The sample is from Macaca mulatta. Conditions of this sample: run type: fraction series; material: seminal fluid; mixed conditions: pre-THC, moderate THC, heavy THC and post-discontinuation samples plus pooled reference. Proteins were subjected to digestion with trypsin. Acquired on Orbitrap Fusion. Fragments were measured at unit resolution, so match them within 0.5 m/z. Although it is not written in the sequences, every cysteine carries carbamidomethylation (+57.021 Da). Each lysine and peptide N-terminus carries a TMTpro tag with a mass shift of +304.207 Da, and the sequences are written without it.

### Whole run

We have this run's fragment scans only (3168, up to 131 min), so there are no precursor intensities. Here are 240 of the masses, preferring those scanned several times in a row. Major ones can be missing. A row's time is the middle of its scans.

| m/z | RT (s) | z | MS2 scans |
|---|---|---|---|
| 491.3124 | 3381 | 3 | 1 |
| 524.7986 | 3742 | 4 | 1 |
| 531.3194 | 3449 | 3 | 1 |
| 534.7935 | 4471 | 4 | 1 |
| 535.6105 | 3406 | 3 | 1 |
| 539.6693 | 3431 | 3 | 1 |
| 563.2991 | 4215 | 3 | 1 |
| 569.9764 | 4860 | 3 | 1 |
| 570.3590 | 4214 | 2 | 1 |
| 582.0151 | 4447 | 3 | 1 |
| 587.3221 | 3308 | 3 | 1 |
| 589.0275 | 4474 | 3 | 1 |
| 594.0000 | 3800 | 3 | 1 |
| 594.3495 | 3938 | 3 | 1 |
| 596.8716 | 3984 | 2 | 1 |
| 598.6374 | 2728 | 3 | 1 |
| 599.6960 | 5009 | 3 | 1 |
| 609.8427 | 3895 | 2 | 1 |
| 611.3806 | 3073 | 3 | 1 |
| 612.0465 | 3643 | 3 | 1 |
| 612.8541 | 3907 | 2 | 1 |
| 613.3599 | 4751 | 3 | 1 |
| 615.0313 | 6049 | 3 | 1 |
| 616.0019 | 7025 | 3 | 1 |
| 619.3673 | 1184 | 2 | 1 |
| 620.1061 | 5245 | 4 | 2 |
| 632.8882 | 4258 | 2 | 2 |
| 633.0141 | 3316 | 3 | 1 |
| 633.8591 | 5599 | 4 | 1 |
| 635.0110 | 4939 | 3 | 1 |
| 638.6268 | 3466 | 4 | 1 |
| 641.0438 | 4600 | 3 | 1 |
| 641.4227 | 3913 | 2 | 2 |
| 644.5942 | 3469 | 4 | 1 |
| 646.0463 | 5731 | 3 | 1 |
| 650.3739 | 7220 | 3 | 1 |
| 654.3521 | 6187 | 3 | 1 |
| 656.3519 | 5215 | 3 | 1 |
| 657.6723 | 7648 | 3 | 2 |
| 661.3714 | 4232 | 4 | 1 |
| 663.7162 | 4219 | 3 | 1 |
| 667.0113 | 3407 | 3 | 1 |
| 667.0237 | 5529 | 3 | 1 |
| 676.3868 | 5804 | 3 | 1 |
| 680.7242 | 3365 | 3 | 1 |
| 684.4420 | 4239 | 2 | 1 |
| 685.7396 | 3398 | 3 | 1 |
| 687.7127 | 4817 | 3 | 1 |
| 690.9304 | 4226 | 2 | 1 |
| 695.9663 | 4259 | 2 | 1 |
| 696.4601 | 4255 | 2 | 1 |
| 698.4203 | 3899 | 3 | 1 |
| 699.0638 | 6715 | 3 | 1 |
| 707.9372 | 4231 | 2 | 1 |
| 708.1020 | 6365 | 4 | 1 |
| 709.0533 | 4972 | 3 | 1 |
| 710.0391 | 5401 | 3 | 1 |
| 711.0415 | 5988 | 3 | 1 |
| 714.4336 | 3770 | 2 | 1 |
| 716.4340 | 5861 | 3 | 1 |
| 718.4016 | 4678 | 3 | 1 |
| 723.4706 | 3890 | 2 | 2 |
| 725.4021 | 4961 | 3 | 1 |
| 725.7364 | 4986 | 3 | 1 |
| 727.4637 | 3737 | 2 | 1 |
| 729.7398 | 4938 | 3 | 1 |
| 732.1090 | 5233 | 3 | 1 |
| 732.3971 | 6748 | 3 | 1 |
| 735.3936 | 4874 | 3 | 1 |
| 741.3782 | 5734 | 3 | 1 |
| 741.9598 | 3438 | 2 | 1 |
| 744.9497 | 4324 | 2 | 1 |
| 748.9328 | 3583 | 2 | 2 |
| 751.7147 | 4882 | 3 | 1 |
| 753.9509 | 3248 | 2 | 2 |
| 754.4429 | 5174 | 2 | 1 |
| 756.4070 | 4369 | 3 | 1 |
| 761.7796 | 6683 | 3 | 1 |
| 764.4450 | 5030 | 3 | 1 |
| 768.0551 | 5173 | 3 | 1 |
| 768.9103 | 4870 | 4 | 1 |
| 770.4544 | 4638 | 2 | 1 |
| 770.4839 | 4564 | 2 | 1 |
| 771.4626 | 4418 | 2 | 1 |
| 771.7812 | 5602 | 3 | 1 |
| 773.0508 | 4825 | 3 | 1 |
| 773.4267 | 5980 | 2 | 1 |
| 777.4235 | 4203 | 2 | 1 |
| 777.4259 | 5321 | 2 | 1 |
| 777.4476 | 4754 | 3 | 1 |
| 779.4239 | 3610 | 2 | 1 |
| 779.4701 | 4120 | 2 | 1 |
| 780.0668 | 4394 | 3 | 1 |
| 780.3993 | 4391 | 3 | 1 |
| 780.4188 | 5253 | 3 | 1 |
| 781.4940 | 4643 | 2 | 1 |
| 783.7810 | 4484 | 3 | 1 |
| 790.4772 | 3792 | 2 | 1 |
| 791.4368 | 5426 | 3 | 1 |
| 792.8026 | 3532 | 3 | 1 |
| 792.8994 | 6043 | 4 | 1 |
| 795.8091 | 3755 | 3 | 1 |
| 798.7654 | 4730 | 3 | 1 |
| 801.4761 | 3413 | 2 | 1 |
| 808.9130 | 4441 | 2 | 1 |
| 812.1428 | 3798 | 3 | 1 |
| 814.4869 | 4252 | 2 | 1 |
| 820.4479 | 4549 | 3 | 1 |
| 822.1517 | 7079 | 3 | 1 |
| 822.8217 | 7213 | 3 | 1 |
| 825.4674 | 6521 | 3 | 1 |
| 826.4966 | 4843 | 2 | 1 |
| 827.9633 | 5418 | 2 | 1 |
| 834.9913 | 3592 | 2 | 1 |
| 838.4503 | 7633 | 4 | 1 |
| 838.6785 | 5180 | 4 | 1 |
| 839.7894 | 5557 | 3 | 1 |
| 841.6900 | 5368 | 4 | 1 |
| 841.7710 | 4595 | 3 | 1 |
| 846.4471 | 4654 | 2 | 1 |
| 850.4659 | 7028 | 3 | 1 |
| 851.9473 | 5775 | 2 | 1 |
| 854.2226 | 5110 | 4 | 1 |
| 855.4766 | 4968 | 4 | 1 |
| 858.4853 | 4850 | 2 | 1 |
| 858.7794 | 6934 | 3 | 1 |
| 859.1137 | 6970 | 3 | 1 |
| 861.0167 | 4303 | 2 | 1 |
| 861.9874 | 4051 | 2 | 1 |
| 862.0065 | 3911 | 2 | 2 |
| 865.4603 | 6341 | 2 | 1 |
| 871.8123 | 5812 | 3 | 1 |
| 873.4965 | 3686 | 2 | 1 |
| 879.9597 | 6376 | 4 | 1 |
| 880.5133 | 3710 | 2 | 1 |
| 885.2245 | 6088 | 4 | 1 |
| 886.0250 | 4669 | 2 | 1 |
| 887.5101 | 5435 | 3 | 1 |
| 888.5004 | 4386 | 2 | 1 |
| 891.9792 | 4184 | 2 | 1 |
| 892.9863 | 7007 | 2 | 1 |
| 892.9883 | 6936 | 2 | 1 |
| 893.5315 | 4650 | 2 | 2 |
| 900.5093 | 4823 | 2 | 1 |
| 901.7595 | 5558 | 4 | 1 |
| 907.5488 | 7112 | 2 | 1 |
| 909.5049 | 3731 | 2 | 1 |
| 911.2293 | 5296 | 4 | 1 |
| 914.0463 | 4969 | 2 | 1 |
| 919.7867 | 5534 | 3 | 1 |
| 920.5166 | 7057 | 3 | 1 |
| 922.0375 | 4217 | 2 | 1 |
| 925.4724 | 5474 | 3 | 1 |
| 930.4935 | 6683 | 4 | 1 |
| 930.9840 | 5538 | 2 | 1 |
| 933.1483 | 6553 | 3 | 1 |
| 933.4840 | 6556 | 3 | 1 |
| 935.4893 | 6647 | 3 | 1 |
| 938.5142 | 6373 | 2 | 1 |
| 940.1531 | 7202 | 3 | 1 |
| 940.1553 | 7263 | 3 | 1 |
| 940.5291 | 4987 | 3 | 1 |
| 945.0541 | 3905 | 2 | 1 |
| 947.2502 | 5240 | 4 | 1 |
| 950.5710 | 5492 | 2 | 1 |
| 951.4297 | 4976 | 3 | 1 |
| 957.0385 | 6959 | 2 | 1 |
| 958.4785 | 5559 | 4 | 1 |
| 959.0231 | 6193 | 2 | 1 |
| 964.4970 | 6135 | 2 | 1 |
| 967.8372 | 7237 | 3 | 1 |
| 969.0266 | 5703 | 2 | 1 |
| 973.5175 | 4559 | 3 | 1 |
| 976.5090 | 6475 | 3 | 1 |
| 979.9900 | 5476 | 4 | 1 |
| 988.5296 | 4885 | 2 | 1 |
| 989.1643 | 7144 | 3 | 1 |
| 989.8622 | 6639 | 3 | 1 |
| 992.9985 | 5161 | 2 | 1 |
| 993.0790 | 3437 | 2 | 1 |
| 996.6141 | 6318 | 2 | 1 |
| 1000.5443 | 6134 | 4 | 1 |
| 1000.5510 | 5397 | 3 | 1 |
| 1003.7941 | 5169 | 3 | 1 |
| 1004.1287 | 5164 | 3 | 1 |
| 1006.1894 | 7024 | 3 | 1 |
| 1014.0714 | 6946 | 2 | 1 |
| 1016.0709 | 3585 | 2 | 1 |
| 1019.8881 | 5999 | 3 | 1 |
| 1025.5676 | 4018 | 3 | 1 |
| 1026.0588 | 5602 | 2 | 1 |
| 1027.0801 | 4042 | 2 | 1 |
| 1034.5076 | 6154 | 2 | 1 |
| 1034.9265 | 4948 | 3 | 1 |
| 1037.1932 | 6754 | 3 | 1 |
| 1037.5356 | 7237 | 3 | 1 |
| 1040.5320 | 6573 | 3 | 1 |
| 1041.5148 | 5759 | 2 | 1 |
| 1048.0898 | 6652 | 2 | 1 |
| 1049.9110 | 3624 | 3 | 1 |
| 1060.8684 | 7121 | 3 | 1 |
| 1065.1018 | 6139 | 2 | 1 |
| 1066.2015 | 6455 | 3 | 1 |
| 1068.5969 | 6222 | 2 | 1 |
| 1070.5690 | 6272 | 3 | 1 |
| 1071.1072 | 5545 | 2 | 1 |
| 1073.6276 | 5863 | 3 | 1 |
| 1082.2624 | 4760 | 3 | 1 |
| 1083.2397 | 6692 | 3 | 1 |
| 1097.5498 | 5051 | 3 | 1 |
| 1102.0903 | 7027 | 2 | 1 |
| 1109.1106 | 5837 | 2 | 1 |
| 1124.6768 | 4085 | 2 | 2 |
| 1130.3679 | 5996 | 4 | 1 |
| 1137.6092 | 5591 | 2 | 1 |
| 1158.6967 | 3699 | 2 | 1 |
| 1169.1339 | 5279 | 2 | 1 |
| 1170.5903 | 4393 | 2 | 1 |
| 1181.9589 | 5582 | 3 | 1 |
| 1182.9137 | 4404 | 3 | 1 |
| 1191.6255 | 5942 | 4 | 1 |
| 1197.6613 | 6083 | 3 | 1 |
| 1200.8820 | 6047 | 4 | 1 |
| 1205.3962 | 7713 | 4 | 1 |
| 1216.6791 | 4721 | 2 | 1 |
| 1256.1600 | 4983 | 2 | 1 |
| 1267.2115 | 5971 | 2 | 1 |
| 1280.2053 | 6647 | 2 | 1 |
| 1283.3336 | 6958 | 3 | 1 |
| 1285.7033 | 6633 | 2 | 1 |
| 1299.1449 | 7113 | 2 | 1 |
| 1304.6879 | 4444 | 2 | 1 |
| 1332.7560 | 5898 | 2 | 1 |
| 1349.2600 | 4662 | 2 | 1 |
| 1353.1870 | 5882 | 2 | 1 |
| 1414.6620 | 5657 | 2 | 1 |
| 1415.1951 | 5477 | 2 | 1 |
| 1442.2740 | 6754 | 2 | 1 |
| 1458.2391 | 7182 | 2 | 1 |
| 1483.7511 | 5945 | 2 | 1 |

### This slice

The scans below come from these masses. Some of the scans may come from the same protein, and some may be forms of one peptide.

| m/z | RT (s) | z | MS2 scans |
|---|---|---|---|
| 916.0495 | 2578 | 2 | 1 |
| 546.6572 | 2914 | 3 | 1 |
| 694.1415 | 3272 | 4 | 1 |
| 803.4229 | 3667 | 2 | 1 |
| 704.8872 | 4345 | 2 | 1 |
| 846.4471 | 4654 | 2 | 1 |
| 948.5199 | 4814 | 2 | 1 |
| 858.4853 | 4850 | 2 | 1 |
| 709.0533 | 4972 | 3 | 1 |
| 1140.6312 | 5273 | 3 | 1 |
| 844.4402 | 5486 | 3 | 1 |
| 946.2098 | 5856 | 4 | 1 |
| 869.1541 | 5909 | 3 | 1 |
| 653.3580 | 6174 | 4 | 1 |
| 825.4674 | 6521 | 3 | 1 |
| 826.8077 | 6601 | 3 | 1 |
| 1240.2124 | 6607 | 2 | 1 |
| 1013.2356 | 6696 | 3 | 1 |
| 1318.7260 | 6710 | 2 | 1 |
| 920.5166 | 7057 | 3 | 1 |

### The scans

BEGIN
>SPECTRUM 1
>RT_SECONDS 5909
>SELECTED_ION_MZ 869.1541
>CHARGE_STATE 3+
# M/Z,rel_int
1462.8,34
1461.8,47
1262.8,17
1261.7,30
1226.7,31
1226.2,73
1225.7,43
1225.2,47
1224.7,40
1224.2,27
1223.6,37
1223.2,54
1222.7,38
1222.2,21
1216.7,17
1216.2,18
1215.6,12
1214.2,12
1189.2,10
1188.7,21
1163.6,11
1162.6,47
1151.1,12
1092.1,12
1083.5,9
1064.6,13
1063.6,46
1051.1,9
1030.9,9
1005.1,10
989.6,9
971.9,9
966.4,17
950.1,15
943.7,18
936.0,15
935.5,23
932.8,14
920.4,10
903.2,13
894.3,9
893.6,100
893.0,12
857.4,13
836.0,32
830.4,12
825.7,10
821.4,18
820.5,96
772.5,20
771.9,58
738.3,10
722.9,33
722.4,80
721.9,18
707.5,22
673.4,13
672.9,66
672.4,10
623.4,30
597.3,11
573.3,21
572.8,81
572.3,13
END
Candidates, best first:
* YEKDTVVVQDLGNIFTR (99%)
Matched peaks:
597.3	b2
623.4	b5²⁺
672.9	b6²⁺
707.5	y6
771.9	b8²⁺
820.5	y7
821.4	y7+i
836.0	b9²⁺
893.6	b10²⁺
935.5	y8
950.1	b11²⁺
1005.1	y15²⁺
1063.6	y9
1064.6	y9+i
1092.1	b14²⁺
1162.6	y10
1163.6	y10+i
1216.2	b16²⁺
1261.7	y11
1262.8	y11+i
1461.8	y13
1462.8	y13+i

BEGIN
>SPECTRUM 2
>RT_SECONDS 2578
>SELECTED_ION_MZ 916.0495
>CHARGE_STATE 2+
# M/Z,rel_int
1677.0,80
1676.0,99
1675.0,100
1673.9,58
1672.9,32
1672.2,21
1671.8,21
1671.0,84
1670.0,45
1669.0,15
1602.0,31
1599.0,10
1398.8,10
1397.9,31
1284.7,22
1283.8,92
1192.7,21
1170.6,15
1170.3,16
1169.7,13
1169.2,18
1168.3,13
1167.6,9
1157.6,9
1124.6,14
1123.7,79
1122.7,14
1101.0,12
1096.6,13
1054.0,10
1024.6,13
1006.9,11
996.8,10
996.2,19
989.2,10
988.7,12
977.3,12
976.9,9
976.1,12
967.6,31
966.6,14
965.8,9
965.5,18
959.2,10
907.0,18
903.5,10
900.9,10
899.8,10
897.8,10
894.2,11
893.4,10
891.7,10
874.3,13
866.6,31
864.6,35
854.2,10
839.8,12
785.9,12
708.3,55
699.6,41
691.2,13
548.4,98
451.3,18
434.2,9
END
Candidates, best first:
* EKTGVCPK (99%)
Matched peaks:
434.2	b1
451.3	y1
548.4	y2
699.6	y7²⁺
708.3	y3
864.6	y5
866.6	b2
907.0	prec-H2O²⁺
965.5	y6
967.6	b3
1024.6	b4
1123.7	b5
1124.6	b5+i
1283.8	b6
1284.7	b6+i
1397.9	y7
1398.8	y7+i

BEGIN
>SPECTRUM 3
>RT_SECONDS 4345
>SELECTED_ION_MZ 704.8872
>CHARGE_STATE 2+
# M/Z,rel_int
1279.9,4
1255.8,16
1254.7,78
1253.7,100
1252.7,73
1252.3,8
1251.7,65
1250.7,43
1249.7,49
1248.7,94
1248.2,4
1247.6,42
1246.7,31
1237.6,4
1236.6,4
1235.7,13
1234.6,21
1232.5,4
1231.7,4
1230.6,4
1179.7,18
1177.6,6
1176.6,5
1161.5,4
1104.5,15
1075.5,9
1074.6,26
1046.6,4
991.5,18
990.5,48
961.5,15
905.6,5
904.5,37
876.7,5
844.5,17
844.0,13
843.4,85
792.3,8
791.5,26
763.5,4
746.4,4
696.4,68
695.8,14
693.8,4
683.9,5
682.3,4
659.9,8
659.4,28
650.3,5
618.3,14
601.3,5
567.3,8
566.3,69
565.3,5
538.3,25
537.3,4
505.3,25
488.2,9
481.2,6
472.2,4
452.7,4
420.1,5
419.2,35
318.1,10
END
Candidates, best first:
* NFPQLGLCR (99%)
Matched peaks:
318.1	y2-NH3
419.2	b1
420.1	b1+i
488.2	y4-NH3
505.3	y4
538.3	a2
566.3	b2
567.3	b2+i
601.3	y5-NH3
618.3	y5
695.8	prec-H2O²⁺
746.4	y6
791.5	b4
792.3	b4+i
843.4	y7
904.5	b5
905.6	b5+i
961.5	b6
990.5	y8
991.5	y8+i
1046.6	a7
1074.6	b7
1075.5	b7+i
1234.6	b8
1235.7	b8+i

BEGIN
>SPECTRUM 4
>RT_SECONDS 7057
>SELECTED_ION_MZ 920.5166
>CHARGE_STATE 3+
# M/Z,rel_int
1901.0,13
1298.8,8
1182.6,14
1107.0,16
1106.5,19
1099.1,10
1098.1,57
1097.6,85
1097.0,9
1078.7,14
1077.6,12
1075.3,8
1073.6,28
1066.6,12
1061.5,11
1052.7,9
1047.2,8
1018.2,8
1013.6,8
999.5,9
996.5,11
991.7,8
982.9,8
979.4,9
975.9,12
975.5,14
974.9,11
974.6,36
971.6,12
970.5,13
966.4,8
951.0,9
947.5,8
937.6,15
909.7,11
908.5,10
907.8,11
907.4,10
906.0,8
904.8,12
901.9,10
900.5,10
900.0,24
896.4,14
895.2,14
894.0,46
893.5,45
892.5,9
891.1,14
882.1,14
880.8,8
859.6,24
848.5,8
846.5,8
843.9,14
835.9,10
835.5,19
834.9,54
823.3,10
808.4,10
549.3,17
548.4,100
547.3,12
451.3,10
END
Candidates, best first:
* ALLYEAIGYSETAVDPTLPK (90%)
Matched peaks:
451.3	y1
548.4	y2
549.3	y2+i
808.4	b12²⁺
834.9	b13-H2O²⁺
843.9	b13²⁺
859.6	y5
893.5	b14²⁺
947.5	b6-H2O
951.0	b15²⁺
974.6	y6
999.5	b16²⁺
1073.6	y7
1078.7	b7
1097.6	b18-H2O²⁺
1106.5	b18²⁺
1298.8	b9
1901.0	b15

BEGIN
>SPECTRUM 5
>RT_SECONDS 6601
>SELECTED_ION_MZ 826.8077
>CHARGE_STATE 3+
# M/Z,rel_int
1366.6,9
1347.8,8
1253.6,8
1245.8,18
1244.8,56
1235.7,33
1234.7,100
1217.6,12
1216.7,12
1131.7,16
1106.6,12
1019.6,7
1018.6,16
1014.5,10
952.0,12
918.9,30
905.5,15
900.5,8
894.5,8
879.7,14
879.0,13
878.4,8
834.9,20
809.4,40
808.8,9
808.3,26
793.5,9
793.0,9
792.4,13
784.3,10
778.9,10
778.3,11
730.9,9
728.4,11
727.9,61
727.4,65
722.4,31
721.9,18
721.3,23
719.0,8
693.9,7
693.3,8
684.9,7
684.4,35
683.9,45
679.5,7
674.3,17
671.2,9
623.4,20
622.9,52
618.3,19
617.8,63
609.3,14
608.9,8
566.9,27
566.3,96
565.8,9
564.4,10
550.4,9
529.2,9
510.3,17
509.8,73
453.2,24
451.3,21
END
Candidates, best first:
* ELNMIILLPNENTDLK (99%)
Matched peaks:
451.3	y1
564.4	y2
617.8	y8²⁺
622.9	b8²⁺
674.3	y9²⁺
679.5	y3
730.9	y10²⁺
792.4	b4
793.0	b11²⁺
894.5	y5
900.5	b13²⁺ or y13-H2O²⁺
905.5	b5
1018.6	b6
1019.6	b6+i
1131.7	b7
1234.7	y8
1235.7	y8+i
1244.8	b8
1245.8	b8+i
1347.8	y9

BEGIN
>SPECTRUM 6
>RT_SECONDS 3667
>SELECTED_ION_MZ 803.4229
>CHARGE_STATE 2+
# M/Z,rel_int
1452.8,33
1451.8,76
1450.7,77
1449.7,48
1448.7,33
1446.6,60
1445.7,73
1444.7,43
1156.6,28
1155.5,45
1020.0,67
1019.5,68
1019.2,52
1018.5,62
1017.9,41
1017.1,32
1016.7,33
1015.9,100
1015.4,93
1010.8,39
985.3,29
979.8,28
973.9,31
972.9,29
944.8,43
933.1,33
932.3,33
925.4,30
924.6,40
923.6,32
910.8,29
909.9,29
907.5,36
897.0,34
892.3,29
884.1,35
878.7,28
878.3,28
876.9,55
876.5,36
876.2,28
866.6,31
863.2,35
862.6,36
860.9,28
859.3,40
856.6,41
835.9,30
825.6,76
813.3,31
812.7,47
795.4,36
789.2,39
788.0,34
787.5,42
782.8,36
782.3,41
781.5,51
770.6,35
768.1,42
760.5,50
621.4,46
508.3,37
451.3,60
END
Candidates, best first: unknown

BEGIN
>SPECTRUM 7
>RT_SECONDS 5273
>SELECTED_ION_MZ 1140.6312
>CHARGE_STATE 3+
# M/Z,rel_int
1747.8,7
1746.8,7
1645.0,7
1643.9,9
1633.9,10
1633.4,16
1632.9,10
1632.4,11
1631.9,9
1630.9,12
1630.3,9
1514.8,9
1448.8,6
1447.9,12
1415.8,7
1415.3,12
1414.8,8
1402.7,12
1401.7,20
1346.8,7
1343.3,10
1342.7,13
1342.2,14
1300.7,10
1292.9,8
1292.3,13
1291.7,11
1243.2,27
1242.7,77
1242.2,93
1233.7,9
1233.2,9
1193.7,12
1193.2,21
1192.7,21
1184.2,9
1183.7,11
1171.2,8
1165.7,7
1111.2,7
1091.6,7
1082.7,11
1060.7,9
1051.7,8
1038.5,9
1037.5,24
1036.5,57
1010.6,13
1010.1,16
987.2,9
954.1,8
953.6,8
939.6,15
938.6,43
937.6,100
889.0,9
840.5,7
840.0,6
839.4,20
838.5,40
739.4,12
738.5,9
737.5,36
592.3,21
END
Candidates, best first:
* ATDFVVPGPGKVEITYTPSDGTQK (99%)
Matched peaks:
592.3	b3
737.5	y4
738.5	y4+i
739.4	b4
838.5	b5
839.4	b5+i
840.0	b11²⁺
889.0	b12²⁺
937.6	b6
938.6	b6+i
953.6	b13²⁺
1010.1	b14²⁺
1036.5	y7
1037.5	y7+i
1051.7	b15-H2O²⁺
1060.7	b15²⁺
1091.6	b8
1183.7	b17-H2O²⁺
1192.7	b17²⁺
1233.2	y18-H2O²⁺ or b18-NH3²⁺
1242.2	y18²⁺
1291.7	y19²⁺
1300.7	y9
1342.2	b20²⁺
1401.7	y10
1402.7	y10+i
1414.8	y21²⁺
1514.8	y11
1643.9	y12
1645.0	y12+i

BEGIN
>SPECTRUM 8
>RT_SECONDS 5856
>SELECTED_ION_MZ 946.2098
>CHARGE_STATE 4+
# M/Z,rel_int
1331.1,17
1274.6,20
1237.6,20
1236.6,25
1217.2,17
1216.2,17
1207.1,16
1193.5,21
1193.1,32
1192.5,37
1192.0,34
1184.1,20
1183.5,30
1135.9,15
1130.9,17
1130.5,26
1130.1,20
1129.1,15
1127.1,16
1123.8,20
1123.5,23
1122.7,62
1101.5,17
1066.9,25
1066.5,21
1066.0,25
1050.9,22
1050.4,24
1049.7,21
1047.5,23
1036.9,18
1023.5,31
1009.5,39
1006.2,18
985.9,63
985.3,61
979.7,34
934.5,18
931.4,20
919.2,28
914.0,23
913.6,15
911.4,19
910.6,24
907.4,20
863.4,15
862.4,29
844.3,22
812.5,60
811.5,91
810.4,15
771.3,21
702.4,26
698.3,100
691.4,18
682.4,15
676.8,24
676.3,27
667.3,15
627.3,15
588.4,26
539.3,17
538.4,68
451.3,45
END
Candidates, best first:
* LAVNCFLNDN(deam)GQCQCTSIGAQNTVLCSK (70%)
* LAVNCFLN(deam)DNGQCQCTSIGAQNTVLCSK (10%)
* something unlisted (20%)
Matched peaks under the best match:
451.3	y1
538.4	y2
539.3	y2+i
588.4	b3
627.3	y8²⁺
691.4	y10²⁺
698.3	y3
702.4	b4
811.5	y4
812.5	y4+i
862.4	b5
863.4	b5+i
910.6	y5
985.9	y15²⁺
1009.5	b6
1050.4	b15²⁺
1066.0	y16²⁺
1101.5	b16²⁺
1122.7	b7
1123.5	b7+i
1130.5	y17²⁺
1192.0	b18-H2O²⁺
1216.2	y19²⁺
1236.6	b8
1237.6	b8+i
1331.1	y21²⁺

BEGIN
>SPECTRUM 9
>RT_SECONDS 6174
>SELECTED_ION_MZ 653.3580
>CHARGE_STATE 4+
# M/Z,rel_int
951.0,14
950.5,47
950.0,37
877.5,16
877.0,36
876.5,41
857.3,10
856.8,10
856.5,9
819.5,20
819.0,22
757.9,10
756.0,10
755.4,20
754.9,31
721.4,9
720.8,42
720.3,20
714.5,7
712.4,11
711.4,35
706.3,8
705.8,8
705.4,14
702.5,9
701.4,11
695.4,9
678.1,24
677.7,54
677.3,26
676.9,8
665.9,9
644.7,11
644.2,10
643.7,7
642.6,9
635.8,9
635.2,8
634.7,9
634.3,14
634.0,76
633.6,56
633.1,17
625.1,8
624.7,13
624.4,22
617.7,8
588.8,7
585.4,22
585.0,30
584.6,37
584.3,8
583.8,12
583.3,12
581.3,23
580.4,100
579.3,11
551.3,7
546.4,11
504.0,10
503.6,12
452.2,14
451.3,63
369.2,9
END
Candidates, best first:
* KPSIMDEVQDFMEK via the M+1 peak (99%)
Matched peaks:
369.2	b1²⁺
451.3	y1
452.2	y1+i
551.3	y6²⁺
580.4	y2
581.3	y2+i
583.3	b5²⁺
705.4	b7²⁺
711.4	y3
712.4	y3+i
754.9	b8²⁺
819.0	b9²⁺
876.5	b10²⁺
950.0	b11²⁺

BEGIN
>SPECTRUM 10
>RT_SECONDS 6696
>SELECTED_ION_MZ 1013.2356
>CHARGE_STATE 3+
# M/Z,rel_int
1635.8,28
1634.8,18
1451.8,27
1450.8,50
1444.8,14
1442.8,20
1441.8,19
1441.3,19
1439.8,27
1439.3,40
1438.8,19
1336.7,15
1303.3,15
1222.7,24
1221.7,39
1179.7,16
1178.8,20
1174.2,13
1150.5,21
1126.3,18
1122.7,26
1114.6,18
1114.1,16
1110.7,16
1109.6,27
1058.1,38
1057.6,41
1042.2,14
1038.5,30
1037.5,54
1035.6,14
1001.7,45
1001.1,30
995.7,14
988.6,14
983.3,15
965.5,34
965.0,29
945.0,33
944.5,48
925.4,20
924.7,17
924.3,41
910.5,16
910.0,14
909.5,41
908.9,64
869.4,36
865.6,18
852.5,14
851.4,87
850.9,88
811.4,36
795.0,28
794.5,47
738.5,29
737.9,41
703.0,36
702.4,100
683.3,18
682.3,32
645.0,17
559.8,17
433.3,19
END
Candidates, best first:
* QKPGVGLDAINDAILLEACIYR (99%)
Matched peaks:
433.3	b1
559.8	b5²⁺
645.0	b7²⁺
682.3	y5
683.3	y5+i
702.4	b8²⁺
737.9	b9²⁺
794.5	b10²⁺
811.4	y6
851.4	b11²⁺
865.6	b2
869.4	y21³⁺
908.9	b12²⁺
924.3	y7
944.5	b13²⁺
1001.1	b14²⁺
1037.5	y8
1057.6	b15²⁺
1114.6	b16²⁺
1150.5	y9
1178.8	b17²⁺
1221.7	y10
1222.7	y10+i
1303.3	y21²⁺
1336.7	y11
1450.8	y12
1451.8	y12+i
1634.8	y14

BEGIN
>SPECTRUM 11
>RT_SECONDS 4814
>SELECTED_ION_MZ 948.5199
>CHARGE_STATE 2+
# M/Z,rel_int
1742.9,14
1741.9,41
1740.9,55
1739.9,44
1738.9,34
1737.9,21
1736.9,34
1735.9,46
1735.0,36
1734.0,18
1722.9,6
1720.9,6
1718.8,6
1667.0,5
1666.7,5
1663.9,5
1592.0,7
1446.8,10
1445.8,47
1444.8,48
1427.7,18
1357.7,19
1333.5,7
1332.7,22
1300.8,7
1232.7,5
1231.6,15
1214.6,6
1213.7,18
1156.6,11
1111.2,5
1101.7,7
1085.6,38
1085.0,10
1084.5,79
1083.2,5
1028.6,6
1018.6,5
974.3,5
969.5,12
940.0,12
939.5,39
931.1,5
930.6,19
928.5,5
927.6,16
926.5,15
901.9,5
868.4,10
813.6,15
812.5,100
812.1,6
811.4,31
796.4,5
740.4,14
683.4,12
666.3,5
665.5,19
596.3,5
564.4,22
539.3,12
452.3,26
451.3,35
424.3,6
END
Candidates, best first:
* FSGSGAGTDFTLK (99%)
Matched peaks:
424.3	a1
451.3	y1
452.3	b1
539.3	b2
564.4	y2
596.3	b3
665.5	y3
666.3	y3+i
683.4	b4
740.4	b5
811.4	b6
812.5	y4
813.6	y4+i
868.4	b7
927.6	y5
928.5	y5+i
939.5	prec-H2O²⁺
969.5	b8
1028.6	y6
1084.5	b9
1085.6	y7
1156.6	y8
1213.7	y9
1214.6	y9+i
1231.6	b10
1232.7	b10+i
1300.8	y10
1332.7	b11
1357.7	y11
1427.7	b12-H2O or y12-NH3
1444.8	y12

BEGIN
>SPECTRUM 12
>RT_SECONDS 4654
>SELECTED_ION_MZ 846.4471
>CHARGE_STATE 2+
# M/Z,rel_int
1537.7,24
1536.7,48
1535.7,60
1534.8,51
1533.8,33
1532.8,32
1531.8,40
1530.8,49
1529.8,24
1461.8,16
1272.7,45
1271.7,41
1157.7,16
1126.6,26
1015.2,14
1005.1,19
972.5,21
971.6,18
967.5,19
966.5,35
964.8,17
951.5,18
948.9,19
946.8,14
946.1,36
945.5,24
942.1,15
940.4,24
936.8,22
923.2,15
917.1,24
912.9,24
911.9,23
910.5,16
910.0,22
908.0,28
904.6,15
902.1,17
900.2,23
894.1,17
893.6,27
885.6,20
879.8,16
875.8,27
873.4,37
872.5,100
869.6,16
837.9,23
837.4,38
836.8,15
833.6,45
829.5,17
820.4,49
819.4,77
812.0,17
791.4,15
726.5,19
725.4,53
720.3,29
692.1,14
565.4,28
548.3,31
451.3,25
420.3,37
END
Candidates, best first: no confident match

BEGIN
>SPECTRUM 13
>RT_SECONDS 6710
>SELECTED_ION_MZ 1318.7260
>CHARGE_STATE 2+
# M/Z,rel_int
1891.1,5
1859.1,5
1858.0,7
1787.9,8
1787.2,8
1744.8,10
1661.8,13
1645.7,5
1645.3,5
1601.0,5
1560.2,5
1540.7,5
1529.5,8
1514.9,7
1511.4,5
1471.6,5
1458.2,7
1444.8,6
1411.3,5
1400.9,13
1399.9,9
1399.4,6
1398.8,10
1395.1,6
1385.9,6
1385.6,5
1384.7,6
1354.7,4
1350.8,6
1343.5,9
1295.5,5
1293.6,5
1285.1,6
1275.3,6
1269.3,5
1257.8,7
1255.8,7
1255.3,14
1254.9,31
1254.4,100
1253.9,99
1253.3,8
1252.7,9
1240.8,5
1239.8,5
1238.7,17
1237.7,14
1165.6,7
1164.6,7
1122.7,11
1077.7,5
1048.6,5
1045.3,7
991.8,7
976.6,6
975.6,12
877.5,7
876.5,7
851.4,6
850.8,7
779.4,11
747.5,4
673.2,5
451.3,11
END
Candidates, best first:
* LLSEEVFDFSSGQ(deam)ITQVK (70%)
* LLSEEVFDFSSGQITQVK via the M+1 peak (5%)
* something unlisted (25%)
A deamidated peptide is hard to tell from a heavier isotope of the unmodified one.
Matched peaks under the best match:
451.3	y1
747.5	b4
779.4	y4
876.5	b5
975.6	b6
976.6	b6+i
1122.7	b7
1165.6	y8
1237.7	b8
1252.7	y9
1384.7	b9
1385.6	b9+i
1471.6	b10
1514.9	y11
1540.7	b11-H2O
1661.8	y12
1744.8	b13
1858.0	b14
1859.1	b14+i

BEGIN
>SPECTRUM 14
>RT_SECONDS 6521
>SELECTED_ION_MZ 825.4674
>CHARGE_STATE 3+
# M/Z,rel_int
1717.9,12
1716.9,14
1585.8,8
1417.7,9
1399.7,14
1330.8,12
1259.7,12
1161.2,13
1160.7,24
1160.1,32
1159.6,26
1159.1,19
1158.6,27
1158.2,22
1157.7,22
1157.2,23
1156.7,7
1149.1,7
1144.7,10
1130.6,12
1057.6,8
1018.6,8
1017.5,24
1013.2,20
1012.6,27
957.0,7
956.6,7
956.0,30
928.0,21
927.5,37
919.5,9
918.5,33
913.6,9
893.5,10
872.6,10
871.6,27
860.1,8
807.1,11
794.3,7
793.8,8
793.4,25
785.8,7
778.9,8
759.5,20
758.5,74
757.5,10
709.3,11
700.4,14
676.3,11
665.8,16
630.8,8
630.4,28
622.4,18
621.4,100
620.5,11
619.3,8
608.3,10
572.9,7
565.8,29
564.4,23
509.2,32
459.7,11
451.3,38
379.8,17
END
Candidates, best first:
* ENQLEVLEASWLHGLK (99%)
Matched peaks:
379.8	y4²⁺
451.3	y1
459.7	b5²⁺
509.2	b6²⁺
564.4	y2
565.8	b7²⁺
572.9	y7²⁺
608.3	y8²⁺
621.4	y3
622.4	y3+i
630.4	b8²⁺
665.8	b9²⁺
676.3	b3
700.4	b10-H2O²⁺
709.3	b10²⁺
758.5	y4
759.5	y4+i
778.9	y11²⁺
793.4	b11-H2O²⁺
871.6	y5
872.6	y5+i
918.5	b5
919.5	b5+i
927.5	b13²⁺
956.0	b14²⁺
1017.5	b6
1018.6	b6+i
1057.6	y6
1130.6	b7
1144.7	y7
1259.7	b8
1330.8	b9
1399.7	b10-H2O
1417.7	b10
1585.8	b11-H2O
1716.9	b12
1717.9	b12+i

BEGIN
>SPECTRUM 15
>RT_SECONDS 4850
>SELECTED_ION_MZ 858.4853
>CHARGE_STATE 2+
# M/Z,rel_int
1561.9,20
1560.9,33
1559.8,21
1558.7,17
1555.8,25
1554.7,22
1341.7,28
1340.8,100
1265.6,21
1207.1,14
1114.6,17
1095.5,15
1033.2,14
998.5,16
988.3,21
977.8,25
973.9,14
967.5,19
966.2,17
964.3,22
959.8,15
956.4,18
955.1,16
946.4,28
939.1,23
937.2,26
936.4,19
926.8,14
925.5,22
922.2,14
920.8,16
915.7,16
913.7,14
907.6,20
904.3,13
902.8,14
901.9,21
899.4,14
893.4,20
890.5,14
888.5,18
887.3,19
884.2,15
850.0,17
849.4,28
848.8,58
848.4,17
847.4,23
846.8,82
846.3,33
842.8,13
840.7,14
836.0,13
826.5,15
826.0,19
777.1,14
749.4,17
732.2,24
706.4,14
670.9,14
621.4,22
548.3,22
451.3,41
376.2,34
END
Candidates, best first:
* APEFSMQGLK (99%)
Matched peaks:
376.2	b1
451.3	y1
621.4	y3
670.9	y9²⁺
749.4	b4 or y4
849.4	prec-H2O²⁺
967.5	y6 or b6
1095.5	b7
1114.6	y7
1265.6	b9
1340.8	y9
1341.7	y9+i

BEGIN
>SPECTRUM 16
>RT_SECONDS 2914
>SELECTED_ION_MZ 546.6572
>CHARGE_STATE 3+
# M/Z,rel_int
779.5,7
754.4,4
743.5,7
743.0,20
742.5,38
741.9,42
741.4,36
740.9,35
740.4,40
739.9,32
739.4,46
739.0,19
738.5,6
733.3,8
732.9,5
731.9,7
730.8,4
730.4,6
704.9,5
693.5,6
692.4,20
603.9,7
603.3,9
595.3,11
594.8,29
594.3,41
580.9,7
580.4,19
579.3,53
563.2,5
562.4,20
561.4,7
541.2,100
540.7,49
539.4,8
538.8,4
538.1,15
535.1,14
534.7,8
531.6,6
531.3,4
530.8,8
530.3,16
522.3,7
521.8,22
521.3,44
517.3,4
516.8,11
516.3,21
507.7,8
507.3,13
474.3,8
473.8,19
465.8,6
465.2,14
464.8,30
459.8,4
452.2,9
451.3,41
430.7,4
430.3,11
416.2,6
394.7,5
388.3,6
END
Candidates, best first:
* CIIPNERK (85%)
* something unlisted (15%)
Matched peaks:
451.3	y1
452.2	y1+i
465.2	b1
474.3	y5²⁺
516.3	b6²⁺
530.8	y6²⁺
540.7	prec-H2O³⁺
594.3	b7²⁺

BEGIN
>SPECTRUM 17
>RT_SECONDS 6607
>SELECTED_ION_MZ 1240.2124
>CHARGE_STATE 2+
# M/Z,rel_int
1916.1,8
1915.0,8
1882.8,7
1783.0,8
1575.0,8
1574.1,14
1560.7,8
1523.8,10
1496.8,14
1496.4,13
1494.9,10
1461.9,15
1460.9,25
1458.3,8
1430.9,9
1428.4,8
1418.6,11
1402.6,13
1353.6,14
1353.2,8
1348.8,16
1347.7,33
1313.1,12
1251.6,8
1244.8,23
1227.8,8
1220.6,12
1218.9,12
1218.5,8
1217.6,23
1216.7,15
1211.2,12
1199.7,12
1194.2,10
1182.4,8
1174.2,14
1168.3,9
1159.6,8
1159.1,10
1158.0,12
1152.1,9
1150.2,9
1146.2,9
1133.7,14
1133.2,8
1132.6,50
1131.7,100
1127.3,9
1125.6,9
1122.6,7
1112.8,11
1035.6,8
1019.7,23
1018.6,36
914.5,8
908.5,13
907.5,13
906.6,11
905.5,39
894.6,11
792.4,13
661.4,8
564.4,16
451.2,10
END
Candidates, best first:
* ELNMIILLPNENTDLK via the M+1 peak (99%)
Matched peaks:
451.2	y1
564.4	y2
661.4	b3
792.4	b4
894.6	y5
905.5	b5
906.6	b5+i
1018.6	b6
1019.7	b6+i
1131.7	b7
1132.6	b7+i
1216.7	y8-H2O
1217.6	y8-NH3
1218.5	y8-NH3+i
1227.8	b8-NH3
1244.8	b8
1347.7	y9
1348.8	y9+i
1460.9	y10
1461.9	y10+i
1574.1	y11
1575.0	y11+i
1783.0	b13-NH3
1915.0	b14
1916.1	b14+i

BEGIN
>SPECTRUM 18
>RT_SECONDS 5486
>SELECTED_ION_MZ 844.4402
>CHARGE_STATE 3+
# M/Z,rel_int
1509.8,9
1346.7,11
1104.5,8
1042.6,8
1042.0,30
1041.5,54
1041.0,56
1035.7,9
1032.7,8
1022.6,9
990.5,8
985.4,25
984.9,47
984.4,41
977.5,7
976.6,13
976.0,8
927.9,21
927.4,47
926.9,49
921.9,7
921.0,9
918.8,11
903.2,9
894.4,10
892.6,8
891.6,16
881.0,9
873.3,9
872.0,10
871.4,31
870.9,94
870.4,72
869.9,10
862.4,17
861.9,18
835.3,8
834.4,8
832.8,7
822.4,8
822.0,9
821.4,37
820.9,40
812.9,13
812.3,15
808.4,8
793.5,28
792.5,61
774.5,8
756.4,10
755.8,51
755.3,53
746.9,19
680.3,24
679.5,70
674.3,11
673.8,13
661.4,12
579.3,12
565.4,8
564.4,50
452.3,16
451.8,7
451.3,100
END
Candidates, best first:
* YNSGTYNNQYMVLDLK (99%)
Matched peaks:
451.3	y1
564.4	y2
565.4	y2+i
661.4	y3-H2O
673.8	b9²⁺
679.5	y3
680.3	y3+i
755.3	b10²⁺
774.5	y4-H2O
792.5	y4
793.5	y4+i
820.9	b11²⁺
870.4	b12²⁺
891.6	y5
892.6	y5+i
926.9	b13²⁺
984.9	b14²⁺
990.5	b6
1022.6	y6
1032.7	y15²⁺
1041.0	b15²⁺
1104.5	b7
1346.7	b9
1509.8	b10

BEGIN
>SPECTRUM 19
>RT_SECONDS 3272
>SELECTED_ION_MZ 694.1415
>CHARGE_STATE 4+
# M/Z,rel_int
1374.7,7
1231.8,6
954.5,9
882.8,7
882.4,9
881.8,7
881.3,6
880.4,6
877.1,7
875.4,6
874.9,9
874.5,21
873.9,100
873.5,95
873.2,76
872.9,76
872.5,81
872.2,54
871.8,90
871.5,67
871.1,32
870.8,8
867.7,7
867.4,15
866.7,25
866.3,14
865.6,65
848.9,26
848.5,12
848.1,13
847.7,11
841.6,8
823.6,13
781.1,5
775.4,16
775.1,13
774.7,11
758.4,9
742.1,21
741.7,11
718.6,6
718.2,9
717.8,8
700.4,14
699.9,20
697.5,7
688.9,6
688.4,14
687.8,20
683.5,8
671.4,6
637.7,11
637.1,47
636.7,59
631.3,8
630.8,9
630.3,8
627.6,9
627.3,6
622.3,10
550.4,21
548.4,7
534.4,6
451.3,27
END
Candidates, best first: no reliable match

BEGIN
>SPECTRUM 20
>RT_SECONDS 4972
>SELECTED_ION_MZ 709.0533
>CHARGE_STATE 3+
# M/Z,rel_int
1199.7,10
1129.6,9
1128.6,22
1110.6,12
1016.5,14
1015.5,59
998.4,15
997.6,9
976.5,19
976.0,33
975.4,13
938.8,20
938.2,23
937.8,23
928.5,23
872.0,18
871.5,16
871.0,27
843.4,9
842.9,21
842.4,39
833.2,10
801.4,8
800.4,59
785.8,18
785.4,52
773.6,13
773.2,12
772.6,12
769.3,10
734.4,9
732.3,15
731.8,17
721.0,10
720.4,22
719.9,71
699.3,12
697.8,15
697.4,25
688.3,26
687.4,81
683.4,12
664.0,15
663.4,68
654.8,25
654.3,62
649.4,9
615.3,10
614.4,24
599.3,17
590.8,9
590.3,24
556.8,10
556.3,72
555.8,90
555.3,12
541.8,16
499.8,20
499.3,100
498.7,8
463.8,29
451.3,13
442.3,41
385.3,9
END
Candidates, best first:
* HLQQDALSQLMNGPIR (99%)
Matched peaks:
385.3	y3
442.3	y4 or b1
463.8	b5²⁺
499.3	b6²⁺
555.3	b2
555.8	b7²⁺
556.3	y5
599.3	b8²⁺
663.4	b9²⁺
683.4	b3
687.4	y6
688.3	y6+i
719.9	b10²⁺
785.4	b11²⁺
800.4	y7
801.4	y7+i
842.4	y15²⁺ or b12²⁺
871.0	b13²⁺
928.5	y8
976.0	b15²⁺
997.6	b6
1015.5	y9
1016.5	y9+i
1110.6	b7
1128.6	y10
1129.6	y10+i
1199.7	y11

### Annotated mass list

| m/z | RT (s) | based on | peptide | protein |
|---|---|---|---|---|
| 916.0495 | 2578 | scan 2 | EKTGVCPK | WFDC2 |
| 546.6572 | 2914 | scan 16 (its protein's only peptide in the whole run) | CIIPNERK | Myosin-6 (G7MX48) (rests on one peptide) |
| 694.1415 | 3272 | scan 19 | unlabelled | - |
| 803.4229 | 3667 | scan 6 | unlabelled | - |
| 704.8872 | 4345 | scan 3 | NFPQLGLCR | WFDC2 |
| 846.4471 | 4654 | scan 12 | unlabelled | - |
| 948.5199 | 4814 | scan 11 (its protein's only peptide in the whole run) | FSGSGAGTDFTLK | IGKV2-65 (rests on one peptide) |
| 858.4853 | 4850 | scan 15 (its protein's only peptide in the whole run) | APEFSMQGLK | TACSTD1 (rests on one peptide) |
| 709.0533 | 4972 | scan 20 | HLQQDALSQLMNGPIR | SCPEP1 |
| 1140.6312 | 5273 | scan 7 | ATDFVVPGPGKVEITYTPSDGTQK | IDH1 |
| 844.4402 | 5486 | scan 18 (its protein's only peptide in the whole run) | YNSGTYNNQYMVLDLK | PLBD1 (rests on one peptide) |
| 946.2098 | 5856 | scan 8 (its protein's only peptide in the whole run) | LAVNCFLNDN(deam)GQCQCTSIGAQNTVLCSK (uncertain) | TACSTD1, if the peptide is right (rests on one peptide) |
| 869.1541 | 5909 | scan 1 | YEKDTVVVQDLGNIFTR | CTSA |
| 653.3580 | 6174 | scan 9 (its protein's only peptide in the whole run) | KPSIMDEVQDFMEK via the M+1 peak | PLBD1 (rests on one peptide) |
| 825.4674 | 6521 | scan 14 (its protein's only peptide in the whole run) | ENQLEVLEASWLHGLK | LRG1 (rests on one peptide) |
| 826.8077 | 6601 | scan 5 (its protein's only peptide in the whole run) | ELNMIILLPNENTDLK | Serpin B6 (A0A5F7Z7I9) (rests on one peptide) |
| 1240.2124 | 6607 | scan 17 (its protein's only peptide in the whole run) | ELNMIILLPNENTDLK via the M+1 peak | Serpin B6 (A0A5F7Z7I9) (rests on one peptide) |
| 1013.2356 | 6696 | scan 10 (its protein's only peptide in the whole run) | QKPGVGLDAINDAILLEACIYR | FDPS (rests on one peptide) |
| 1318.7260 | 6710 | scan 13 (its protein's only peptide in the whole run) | LLSEEVFDFSSGQ(deam)ITQVK (uncertain) | XPO1, if the peptide is right (rests on one peptide) |
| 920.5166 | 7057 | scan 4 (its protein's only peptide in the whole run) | ALLYEAIGYSETAVDPTLPK | VPS13A (rests on one peptide) |

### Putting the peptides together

- Scans 2 and 3: 2 peptides of WAP four-disulfide core domain protein 2 (WFDC2, F7HII1). These scans cover residues 30-37 and 85-93 of its 123 residues.
- Scans 9 and 18: 2 peptides of Phospholipase B-like (PLBD1, F6TC57). These scans cover residues 128-141 and 346-361 of its 553 residues.